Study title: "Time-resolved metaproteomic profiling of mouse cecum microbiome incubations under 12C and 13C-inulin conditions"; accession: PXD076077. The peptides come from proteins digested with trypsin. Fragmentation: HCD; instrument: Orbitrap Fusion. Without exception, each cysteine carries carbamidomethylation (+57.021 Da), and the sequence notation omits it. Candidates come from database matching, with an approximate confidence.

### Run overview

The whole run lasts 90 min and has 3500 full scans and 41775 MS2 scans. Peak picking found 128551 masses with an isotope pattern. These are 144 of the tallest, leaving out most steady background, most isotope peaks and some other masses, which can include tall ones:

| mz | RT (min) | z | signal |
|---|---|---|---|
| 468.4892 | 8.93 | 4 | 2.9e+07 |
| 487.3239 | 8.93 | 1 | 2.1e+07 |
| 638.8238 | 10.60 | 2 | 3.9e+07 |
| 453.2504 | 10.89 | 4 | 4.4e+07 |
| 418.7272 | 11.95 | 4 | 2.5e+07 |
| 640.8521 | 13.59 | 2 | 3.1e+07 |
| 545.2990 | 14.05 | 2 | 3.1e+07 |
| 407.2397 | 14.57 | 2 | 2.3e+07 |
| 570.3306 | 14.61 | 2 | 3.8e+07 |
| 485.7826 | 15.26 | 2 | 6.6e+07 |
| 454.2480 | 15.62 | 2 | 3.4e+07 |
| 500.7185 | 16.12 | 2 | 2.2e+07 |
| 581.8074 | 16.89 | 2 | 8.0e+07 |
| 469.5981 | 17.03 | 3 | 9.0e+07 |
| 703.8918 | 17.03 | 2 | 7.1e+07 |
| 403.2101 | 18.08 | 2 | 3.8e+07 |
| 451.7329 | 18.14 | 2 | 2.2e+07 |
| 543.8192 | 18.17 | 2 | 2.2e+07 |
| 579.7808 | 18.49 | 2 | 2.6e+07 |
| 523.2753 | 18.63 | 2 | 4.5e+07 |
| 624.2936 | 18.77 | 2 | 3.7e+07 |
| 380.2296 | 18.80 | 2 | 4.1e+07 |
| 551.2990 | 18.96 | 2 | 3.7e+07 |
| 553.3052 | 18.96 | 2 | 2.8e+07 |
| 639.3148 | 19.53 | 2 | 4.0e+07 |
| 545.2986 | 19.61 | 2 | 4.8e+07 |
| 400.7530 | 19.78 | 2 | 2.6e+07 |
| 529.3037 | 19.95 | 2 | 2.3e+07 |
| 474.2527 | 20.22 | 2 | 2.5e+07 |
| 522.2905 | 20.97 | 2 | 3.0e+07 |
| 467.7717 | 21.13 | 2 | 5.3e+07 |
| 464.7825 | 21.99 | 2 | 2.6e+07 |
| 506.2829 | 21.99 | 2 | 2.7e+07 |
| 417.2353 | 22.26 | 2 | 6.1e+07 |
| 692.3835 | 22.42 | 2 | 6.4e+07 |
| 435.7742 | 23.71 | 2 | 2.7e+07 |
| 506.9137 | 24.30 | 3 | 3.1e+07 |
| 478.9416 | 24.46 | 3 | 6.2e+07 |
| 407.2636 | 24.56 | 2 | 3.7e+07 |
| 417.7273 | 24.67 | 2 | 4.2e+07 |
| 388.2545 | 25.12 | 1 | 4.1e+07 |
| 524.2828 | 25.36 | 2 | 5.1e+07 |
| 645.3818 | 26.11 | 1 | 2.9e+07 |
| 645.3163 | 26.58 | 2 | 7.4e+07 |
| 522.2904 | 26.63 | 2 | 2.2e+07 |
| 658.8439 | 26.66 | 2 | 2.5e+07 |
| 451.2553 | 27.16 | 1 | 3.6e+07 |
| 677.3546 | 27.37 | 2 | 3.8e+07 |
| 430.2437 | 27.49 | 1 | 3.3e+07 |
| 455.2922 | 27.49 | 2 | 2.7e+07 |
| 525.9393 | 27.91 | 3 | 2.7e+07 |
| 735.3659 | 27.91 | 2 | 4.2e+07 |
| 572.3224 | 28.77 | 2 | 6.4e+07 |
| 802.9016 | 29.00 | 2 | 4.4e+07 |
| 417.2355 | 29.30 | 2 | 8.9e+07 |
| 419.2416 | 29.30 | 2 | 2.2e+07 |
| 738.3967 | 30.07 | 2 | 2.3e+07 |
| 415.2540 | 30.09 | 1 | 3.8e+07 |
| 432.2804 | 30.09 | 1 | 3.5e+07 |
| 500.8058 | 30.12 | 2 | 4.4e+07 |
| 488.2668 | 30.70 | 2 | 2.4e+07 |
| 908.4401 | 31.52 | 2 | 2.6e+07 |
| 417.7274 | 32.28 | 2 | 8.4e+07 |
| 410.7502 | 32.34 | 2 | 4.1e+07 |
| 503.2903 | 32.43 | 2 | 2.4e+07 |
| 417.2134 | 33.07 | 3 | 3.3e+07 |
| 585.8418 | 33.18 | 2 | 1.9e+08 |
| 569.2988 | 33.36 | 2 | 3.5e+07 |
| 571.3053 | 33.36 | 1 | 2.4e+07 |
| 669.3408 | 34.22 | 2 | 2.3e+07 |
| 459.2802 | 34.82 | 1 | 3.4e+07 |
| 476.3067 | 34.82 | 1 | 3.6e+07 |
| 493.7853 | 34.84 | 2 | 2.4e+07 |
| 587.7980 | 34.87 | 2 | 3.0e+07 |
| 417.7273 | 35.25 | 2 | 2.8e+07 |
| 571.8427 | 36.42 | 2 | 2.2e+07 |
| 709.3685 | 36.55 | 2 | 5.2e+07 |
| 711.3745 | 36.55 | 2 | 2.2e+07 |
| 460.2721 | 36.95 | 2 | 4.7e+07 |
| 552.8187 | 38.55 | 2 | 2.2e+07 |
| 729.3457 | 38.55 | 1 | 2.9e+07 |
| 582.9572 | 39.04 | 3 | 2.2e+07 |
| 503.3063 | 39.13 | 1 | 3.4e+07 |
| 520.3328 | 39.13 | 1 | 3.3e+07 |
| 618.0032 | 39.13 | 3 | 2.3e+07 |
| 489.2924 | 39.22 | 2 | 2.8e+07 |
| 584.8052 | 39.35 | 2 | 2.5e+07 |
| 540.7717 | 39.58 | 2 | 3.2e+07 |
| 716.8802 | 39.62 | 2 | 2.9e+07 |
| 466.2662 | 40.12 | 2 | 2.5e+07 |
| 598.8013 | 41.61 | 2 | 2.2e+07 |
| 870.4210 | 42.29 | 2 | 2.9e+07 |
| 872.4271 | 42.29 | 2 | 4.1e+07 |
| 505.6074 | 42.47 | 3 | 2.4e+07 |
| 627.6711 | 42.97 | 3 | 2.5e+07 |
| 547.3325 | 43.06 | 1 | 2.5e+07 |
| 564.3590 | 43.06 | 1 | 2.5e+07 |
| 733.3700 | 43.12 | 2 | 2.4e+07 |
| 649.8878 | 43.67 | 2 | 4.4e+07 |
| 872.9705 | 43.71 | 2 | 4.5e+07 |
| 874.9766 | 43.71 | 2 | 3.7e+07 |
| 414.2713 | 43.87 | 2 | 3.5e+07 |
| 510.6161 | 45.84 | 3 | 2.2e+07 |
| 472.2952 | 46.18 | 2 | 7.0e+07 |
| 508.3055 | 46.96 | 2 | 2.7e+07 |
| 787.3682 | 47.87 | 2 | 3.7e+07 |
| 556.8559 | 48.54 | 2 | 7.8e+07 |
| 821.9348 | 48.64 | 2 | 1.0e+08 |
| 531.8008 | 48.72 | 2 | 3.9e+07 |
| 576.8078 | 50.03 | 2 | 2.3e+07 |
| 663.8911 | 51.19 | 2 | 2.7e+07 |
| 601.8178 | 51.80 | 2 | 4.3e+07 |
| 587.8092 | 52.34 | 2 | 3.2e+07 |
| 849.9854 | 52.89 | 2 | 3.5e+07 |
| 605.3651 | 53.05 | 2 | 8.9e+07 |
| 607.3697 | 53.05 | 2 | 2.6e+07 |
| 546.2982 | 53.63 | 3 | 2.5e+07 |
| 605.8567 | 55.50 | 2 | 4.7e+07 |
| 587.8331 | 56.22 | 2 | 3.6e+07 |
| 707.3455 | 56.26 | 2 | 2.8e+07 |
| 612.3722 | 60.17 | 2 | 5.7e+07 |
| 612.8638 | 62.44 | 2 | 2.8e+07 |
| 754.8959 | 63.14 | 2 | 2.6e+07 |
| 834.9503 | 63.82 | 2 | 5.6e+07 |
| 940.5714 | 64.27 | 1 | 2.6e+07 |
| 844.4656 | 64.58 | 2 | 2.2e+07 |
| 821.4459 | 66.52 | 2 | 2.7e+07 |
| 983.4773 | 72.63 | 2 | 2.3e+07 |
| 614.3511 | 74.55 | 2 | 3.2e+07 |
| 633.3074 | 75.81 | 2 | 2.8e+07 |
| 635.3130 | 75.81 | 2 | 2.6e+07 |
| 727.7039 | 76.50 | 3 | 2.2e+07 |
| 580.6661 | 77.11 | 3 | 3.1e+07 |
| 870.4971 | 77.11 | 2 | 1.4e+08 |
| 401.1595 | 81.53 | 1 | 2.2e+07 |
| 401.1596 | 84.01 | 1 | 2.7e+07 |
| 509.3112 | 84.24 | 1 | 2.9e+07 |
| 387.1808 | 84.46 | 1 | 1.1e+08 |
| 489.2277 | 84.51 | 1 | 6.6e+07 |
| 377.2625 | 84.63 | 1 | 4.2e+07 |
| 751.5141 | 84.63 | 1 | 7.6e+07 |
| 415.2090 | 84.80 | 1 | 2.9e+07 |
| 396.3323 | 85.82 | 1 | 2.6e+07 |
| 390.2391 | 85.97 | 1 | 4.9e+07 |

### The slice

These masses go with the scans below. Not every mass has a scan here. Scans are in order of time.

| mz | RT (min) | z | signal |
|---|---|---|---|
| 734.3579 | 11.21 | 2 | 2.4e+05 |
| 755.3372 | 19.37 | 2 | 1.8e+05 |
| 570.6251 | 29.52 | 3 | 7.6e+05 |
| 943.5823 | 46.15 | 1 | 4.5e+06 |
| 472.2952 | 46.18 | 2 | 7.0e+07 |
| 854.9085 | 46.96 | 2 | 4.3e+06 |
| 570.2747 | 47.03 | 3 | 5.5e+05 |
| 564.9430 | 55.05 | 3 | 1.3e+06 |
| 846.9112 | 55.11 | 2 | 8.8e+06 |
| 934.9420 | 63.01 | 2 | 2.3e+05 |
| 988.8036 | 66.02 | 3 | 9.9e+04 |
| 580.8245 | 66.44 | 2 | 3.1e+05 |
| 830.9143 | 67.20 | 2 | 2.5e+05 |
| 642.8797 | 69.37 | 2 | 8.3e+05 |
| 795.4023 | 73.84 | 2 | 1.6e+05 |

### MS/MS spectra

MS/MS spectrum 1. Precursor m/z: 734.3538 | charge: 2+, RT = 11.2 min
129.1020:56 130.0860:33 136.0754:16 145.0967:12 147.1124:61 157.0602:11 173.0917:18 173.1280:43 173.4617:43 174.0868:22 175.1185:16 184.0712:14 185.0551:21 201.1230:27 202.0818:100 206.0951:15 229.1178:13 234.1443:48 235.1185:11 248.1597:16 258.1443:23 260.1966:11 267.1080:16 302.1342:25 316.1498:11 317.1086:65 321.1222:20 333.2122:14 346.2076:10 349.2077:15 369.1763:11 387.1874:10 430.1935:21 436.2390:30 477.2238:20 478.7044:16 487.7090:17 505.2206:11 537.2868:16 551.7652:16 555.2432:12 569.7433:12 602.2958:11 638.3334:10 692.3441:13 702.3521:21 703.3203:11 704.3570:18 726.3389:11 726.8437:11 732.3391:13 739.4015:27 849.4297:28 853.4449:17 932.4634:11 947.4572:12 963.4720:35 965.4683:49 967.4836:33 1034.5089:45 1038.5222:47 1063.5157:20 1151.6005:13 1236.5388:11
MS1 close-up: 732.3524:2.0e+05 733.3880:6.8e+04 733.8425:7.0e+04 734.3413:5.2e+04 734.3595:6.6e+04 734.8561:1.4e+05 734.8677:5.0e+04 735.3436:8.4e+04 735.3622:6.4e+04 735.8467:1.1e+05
Call: SLGM[Oxidation]DQKDETSIK (confidence 0.99)
Fragment annotation: y1+ 147.1124 | y1-H2O+ 129.1020 | a2+ 173.1280 | y1-NH3+ 130.0860 | b2+ 201.1230 | b3+ 258.1443 | prec-CH4SO++ 702.3521 | y9+ 1063.5157 | y6+ 692.3441 | y2+ 260.1966
Apparently also in the isolation window: YGFHGTSHSYVSK, 2+, precursor 735.34. Ions: y2+ 234.1443 | y3+ 333.2122 | b4+ 505.2206 | y9+ 965.4683 | b11+ 1236.5388

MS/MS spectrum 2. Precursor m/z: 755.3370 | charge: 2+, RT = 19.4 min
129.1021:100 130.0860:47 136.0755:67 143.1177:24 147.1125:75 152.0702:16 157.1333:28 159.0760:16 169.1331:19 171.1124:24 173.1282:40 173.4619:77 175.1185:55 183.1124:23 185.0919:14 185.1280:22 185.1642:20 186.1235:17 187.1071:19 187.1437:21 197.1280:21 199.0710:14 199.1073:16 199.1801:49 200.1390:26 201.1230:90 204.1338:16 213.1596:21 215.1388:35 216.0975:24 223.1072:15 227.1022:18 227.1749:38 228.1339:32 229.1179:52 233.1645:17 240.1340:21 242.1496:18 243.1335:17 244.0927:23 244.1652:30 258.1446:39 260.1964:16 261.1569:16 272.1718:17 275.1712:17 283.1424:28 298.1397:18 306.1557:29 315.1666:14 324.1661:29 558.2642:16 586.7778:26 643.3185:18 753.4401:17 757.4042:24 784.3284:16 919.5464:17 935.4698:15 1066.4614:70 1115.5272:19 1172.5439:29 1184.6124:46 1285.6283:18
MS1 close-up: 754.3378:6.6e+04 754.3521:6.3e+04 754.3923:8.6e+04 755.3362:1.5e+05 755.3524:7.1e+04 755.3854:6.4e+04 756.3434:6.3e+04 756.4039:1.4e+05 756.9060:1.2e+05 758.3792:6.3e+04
Call: no confident match

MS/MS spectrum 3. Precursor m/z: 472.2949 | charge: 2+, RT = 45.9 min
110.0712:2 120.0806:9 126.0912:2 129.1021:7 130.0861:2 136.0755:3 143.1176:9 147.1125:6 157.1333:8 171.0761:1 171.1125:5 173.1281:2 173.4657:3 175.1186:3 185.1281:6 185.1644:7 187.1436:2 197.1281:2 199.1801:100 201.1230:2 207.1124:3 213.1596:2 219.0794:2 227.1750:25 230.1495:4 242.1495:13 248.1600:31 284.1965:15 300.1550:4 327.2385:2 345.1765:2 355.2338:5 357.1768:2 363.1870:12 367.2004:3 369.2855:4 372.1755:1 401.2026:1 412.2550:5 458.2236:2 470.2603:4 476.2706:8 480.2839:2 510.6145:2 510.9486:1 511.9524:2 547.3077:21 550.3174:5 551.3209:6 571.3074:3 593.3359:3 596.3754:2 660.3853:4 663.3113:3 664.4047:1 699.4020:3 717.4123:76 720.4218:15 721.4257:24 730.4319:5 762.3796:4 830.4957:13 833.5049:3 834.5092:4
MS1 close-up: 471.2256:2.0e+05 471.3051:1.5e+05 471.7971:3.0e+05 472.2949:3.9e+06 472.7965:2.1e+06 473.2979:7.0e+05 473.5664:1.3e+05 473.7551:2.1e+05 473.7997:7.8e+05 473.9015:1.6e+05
Call: LLGIALDTK (confidence 0.99)
Fragment annotation: a2+ 199.1801 | y7+ 717.4123 | y2+ 248.1600 | b2+ 227.1750 | y5+ 547.3077 | b3+ 284.1965 | y8+ 830.4957 | internal GIA 242.1495 | y3+ 363.1870 | internal LG-CO 143.1176 | y4+ 476.2706 | internal IA-CO 157.1333 | y1-H2O+ 129.1021 | internal IA 185.1281 | y1+ 147.1125 | internal LG 171.1125 | internal LGIA 355.2338 | y2-H2O+ 230.1495 | internal ALD 300.1550 | y6+ 660.3853 | y7-H2O+ 699.4020 | y1-NH3+ 130.0861 | y3-H2O+ 345.1765 | internal ALDT 401.2026

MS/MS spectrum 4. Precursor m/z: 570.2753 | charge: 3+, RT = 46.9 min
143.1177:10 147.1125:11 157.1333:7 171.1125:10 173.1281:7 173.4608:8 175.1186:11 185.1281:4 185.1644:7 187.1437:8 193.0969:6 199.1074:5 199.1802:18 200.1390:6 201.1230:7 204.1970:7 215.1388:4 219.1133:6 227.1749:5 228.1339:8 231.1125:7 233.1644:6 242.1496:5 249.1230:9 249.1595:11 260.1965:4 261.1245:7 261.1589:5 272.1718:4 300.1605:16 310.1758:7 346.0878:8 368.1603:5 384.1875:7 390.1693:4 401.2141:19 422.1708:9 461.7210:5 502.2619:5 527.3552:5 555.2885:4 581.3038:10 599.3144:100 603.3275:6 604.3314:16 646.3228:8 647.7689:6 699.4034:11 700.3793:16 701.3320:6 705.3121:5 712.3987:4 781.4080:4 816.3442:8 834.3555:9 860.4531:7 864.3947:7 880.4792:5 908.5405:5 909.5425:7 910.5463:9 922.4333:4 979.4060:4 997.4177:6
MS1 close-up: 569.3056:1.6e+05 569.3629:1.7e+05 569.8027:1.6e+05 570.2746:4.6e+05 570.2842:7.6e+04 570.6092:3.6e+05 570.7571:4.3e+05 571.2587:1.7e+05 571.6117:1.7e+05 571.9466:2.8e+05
Call: LM[Oxidation]ETVDEYIPTPER (confidence 0.99)
Fragment annotation: y5+ 599.3144 | y3+ 401.2141 | y5++ 300.1605 | y1+ 175.1186 | y5-H2O+ 581.3038 | b7+ 834.3555 | b7-H2O+ 816.3442 | b2+ 261.1245 | y3-NH3+ 384.1875 | b8+ 997.4177 | b6+ 705.3121 | y4+ 502.2619 | y6+ 712.3987 | b8-H2O+ 979.4060 | b3+ 390.1693

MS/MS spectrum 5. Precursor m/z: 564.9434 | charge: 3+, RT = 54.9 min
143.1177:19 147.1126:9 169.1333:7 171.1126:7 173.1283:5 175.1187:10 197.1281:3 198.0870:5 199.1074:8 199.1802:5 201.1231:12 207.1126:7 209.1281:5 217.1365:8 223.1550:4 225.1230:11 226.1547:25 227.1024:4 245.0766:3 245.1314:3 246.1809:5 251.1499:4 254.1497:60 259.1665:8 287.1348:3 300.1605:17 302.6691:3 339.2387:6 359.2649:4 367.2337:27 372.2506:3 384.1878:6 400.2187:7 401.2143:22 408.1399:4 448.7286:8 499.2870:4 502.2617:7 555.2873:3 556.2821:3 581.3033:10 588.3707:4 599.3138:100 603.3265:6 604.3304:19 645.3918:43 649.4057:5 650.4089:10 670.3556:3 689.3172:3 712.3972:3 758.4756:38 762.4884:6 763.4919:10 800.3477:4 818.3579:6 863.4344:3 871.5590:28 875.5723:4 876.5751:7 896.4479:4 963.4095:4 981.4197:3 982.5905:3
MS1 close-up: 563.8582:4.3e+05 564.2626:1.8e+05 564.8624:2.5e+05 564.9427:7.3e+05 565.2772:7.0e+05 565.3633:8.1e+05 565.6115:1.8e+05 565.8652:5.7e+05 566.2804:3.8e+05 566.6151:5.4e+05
Compared with scan 4, the neutral mass is about 16.00 Da lighter. Recurring here: scan 4's y1+, y3+, y4+, y5+, y5++ and y6+. Moved by the same mass: scan 4's b2+ to 245.1314, b6+ to 689.3172, b7+ to 818.3579, b8+ to 981.4197.
Call: LMETVDEYIPTPER (confidence 0.99)
Fragment annotation: y5+ 599.3138 | y3+ 401.2143 | y5++ 300.1605 | y5-H2O+ 581.3033 | y1+ 175.1187 | a2+ 217.1365 | y4+ 502.2617 | b7+ 818.3579 | y3-NH3+ 384.1878 | b7-H2O+ 800.3477 | internal DEY 408.1399 | b8-H2O+ 963.4095 | b5-H2O+ 556.2821 | b2+ 245.1314 | b8+ 981.4197 | y2-NH3+ 287.1348 | y6+ 712.3972 | b6+ 689.3172

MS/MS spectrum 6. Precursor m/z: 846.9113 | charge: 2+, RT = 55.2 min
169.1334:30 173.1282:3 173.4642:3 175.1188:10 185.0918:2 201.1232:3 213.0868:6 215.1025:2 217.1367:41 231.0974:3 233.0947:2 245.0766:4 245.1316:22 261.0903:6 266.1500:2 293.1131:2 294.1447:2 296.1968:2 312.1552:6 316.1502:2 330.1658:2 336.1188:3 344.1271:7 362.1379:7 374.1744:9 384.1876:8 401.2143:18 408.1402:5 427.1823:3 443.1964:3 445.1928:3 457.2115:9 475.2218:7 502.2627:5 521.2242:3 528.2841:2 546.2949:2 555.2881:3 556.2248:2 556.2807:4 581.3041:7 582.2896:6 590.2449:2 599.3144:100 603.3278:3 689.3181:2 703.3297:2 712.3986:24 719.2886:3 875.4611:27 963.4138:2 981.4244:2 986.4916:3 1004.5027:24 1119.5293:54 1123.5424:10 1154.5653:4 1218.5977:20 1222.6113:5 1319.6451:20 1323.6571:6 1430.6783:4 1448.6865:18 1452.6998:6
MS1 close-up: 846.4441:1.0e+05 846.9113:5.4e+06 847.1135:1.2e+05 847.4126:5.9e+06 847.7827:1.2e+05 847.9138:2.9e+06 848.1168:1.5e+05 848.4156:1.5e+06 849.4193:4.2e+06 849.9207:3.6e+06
The same neutral mass as scan 5, at another charge and at about the same time. Shared peaks include scan 5's b2+, b6+, b8+, y1+, y3+, y4+, y5+ and y6+.
Call: LMETVDEYIPTPER (confidence 0.99)
Fragment annotation: y5+ 599.3144 | y9+ 1119.5293 | a2+ 217.1367 | y7+ 875.4611 | y6+ 712.3986 | y8+ 1004.5027 | b2+ 245.1316 | y10+ 1218.5977 | y11+ 1319.6451 | y3+ 401.2143 | y12+ 1448.6865 | y1+ 175.1188 | b3+ 374.1744 | b4-H2O+ 457.2115 | y3-NH3+ 384.1876 | internal MET-H2O 344.1271 | b4+ 475.2218 | y5-H2O+ 581.3041 | internal MET 362.1379 | internal ME 261.0903 | internal ET-H2O 213.0868 | internal ETV-H2O 312.1552 | y5-NH3+ 582.2896 | internal DEY 408.1402 | y4+ 502.2627 | y12-H2O+ 1430.6783 | b5-H2O+ 556.2807 | internal DE 245.0766 | y8-H2O+ 986.4916 | internal ET 231.0974 | internal DEYI 521.2242 | internal ETVD 445.1928 | internal TV-CO 173.1282 | internal TV 201.1232 | internal VD 215.1025 | b6+ 689.3181 | internal ME-CO 233.0947 | internal TVD 316.1502 | b8-H2O+ 963.4138 | internal ETV 330.1658 | b8+ 981.4244 | internal EY 293.1131

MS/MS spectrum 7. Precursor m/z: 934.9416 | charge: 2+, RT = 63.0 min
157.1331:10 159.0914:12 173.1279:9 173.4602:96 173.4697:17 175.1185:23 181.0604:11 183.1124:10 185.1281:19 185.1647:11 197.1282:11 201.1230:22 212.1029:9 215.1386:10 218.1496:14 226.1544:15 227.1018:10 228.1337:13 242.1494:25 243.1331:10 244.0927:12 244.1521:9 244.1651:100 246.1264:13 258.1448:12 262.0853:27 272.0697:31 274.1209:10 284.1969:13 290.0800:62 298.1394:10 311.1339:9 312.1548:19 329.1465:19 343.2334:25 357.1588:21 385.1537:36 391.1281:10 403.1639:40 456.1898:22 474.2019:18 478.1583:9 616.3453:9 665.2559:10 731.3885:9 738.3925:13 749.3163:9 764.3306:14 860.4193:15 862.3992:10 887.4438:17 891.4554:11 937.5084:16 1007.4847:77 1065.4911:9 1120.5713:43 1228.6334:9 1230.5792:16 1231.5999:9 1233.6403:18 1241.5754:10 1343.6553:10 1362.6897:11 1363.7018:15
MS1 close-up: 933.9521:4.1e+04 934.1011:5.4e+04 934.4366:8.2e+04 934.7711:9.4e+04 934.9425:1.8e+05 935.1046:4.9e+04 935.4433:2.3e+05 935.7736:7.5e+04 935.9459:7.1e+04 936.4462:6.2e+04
Call: ASSTCELIFEDCIVPK (confidence 0.99)
Fragment annotation: y2+ 244.1651 | y8+ 1007.4847 | y9+ 1120.5713 | internal CEL 403.1639 | internal CEL-H2O 385.1537 | y3+ 343.2334 | b4-H2O+ 329.1465 | y10+ 1233.6403 | y2-H2O+ 226.1544 | y7+ 860.4193 | y11+ M+1 1363.7018 | y11+ 1362.6897 | internal TCE 391.1281 | b8+ 862.3992 | b7+ 749.3163 | y6+ 731.3885 | y5+ 616.3453 | internal STCE 478.1583

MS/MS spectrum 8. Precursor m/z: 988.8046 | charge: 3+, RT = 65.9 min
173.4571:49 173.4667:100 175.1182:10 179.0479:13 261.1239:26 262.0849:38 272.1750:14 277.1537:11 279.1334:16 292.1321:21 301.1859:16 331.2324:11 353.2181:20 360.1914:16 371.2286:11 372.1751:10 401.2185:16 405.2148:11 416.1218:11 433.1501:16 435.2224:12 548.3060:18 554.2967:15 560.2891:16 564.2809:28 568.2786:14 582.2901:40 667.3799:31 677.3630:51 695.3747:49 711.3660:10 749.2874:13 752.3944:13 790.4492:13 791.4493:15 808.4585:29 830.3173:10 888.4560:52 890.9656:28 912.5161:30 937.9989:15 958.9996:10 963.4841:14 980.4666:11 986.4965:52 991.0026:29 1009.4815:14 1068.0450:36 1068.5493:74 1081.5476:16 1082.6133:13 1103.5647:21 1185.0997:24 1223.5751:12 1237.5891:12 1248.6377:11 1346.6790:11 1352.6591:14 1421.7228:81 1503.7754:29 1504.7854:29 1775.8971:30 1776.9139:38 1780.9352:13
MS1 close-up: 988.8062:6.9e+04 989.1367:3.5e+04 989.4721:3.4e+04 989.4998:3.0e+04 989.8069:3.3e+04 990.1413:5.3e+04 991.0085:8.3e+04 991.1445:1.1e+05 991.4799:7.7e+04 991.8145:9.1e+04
Call: NM[Oxidation]NGYYAPYVPGWDTHGLPVEQQLAK (confidence 0.90)
Fragment annotation: y19++ M+1 1068.5493 | y16++ 888.4560 | b2+ 262.0849 | y16+ M+1 1776.9139 | y19++ 1068.0450 | y16+ 1775.8971 | y8+ 912.5161 | y21++ 1185.0997 | y20++ 1103.5647 | b4+ 433.1501 | y17++ 937.9989 | y10+ 1082.6133 | y3+ 331.2324 | b4-NH3+ 416.1218 | b7+ 830.3173

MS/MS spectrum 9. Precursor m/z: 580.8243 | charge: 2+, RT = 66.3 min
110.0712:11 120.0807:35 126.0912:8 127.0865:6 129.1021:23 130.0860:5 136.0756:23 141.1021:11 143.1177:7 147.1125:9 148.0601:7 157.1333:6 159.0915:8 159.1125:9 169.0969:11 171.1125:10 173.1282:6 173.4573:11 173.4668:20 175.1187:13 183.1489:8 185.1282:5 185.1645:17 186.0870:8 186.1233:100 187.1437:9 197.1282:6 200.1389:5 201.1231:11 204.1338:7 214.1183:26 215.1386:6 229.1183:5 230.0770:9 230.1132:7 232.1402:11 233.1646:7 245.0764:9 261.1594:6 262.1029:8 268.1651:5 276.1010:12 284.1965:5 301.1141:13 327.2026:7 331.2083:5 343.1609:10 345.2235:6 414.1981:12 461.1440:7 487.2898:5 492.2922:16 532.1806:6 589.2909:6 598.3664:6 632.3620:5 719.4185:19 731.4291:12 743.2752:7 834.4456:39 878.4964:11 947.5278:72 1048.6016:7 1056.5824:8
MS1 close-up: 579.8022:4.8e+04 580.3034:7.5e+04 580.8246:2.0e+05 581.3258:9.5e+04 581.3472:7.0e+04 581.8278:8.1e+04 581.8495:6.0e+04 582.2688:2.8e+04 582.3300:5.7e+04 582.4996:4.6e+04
Call: NVIDNLFLGR (confidence 0.99)
Fragment annotation: a2+ 186.1233 | y8+ 947.5278 | y7+ 834.4456 | F immonium 120.0807 | b2+ 214.1183 | y6+ 719.4185 | y4+ 492.2922 | y1+ 175.1187 | internal ID-CO 201.1231 | y2+ 232.1402 | internal IDN 343.1609 | internal DN 230.0770 | b3+ 327.2026 | internal LF-CO 233.1646 | y3+ 345.2235 | internal LF 261.1594 | internal ID 229.1183
Apparently also in the isolation window: IGLFVDTLVGK, 2+, precursor 581.35. Ions: y1+ 147.1125 | b2+ 171.1125 | y2+ 204.1338 | b3+ 284.1965 | y6+ 632.3620 | y7+ 731.4291 | y8+ 878.4964 | y10+ 1048.6016

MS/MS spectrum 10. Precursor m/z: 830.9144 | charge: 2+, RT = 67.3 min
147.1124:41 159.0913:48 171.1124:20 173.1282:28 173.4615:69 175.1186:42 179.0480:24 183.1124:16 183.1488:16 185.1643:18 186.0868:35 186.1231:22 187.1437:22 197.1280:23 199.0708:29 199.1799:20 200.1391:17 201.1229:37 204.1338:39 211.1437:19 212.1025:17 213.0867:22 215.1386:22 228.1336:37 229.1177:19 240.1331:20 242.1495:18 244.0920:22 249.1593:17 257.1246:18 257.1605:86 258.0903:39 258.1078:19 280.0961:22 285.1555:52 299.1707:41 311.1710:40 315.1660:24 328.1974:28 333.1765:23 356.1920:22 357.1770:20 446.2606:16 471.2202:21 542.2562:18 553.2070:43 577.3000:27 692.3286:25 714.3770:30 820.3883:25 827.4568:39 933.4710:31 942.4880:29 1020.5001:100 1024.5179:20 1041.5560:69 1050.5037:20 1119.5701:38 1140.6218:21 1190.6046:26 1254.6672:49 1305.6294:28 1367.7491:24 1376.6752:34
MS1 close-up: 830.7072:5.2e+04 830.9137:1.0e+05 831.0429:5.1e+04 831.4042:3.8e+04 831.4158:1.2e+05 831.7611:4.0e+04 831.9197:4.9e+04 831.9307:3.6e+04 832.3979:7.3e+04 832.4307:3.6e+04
Call: no reliable match

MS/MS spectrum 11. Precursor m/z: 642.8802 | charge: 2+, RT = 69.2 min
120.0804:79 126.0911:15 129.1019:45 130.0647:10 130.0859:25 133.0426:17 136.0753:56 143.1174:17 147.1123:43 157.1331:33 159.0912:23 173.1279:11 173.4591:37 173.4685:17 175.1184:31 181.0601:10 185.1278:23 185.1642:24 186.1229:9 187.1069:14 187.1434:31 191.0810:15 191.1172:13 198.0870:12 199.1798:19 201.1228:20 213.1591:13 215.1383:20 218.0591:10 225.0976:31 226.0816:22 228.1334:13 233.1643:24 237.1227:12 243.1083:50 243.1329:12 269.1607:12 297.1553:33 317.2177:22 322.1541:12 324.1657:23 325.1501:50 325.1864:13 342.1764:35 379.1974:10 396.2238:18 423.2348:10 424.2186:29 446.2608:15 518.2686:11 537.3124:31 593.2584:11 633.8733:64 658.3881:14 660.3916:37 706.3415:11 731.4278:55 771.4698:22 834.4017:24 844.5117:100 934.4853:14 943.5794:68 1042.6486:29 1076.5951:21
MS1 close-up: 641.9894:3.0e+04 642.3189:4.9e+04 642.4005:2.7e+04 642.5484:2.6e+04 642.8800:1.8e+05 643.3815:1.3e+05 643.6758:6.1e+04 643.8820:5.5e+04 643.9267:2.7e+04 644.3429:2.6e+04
Call: QNVVLATIEGLK (confidence 0.99)
Fragment annotation: y8+ 844.5117 | y9+ 943.5794 | prec-H2O++ 633.8733 | y7+ 731.4278 | b3-NH3+ 325.1501 | b2+ 243.1083 | y1-H2O+ 129.1019 | y1+ 147.1123 | y6+ 660.3916 | b3+ 342.1764 | internal LA-CO 157.1331 | internal TI-CO 187.1434 | b2-H2O+ 225.0976 | y10+ 1042.6486 | b4-NH3+ 424.2186 | y1-NH3+ 130.0859 | internal VL-CO 185.1642 | b3-H2O+ 324.1657 | internal LA 185.1278 | y3+ 317.2177 | b2-NH3+ 226.0816 | internal TI 215.1383 | y4+ 446.2608 | internal VL 213.1591 | internal IE 243.1329 | b4-H2O+ 423.2348

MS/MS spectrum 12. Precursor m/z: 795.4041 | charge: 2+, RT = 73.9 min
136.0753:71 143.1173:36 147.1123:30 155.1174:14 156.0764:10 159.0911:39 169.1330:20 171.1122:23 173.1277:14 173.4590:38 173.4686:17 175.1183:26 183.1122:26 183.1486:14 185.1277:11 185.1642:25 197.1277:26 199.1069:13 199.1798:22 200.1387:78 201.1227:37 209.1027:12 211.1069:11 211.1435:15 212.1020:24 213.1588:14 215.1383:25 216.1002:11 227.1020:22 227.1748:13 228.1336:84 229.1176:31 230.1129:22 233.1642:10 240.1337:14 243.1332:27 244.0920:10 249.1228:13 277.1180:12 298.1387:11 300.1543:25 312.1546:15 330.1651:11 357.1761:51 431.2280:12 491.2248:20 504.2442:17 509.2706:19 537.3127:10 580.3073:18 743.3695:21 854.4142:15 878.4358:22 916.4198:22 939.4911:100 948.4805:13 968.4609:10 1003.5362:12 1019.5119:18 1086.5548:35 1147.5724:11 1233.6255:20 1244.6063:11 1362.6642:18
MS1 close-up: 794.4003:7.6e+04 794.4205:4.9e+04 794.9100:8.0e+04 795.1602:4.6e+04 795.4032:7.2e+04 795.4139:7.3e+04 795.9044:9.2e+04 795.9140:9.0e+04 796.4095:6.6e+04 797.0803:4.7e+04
Call: NLEFFPVYAGSAFK (confidence 0.99)
Fragment annotation: y9+ 939.4911 | b2+ 228.1336 | a2+ 200.1387 | Y immonium 136.0753 | b3+ 357.1761 | y10+ 1086.5548 | y1+ 147.1123 | y7+ 743.3695 | y11+ 1233.6255 | y5+ 509.2706 | y12+ 1362.6642 | y6+ 580.3073 | b4+ 504.2442 | internal PVYA 431.2280 | b2-NH3+ 211.1069

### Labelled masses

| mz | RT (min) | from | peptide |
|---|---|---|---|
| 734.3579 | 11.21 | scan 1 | SLGM[Oxidation]DQKDETSIK |
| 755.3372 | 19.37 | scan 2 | unknown |
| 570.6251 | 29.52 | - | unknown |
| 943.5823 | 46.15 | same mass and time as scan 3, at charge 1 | LLGIALDTK |
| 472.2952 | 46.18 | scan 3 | LLGIALDTK |
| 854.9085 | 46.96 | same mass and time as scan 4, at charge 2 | LM[Oxidation]ETVDEYIPTPER |
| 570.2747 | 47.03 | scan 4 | LM[Oxidation]ETVDEYIPTPER |
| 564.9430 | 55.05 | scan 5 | LMETVDEYIPTPER |
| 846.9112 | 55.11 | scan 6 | LMETVDEYIPTPER |
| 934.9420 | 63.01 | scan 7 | ASSTCELIFEDCIVPK |
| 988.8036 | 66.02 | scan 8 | NM[Oxidation]NGYYAPYVPGWDTHGLPVEQQLAK |
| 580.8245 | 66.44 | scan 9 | NVIDNLFLGR |
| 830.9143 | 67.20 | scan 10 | unknown |
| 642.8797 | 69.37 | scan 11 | QNVVLATIEGLK |
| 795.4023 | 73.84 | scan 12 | NLEFFPVYAGSAFK |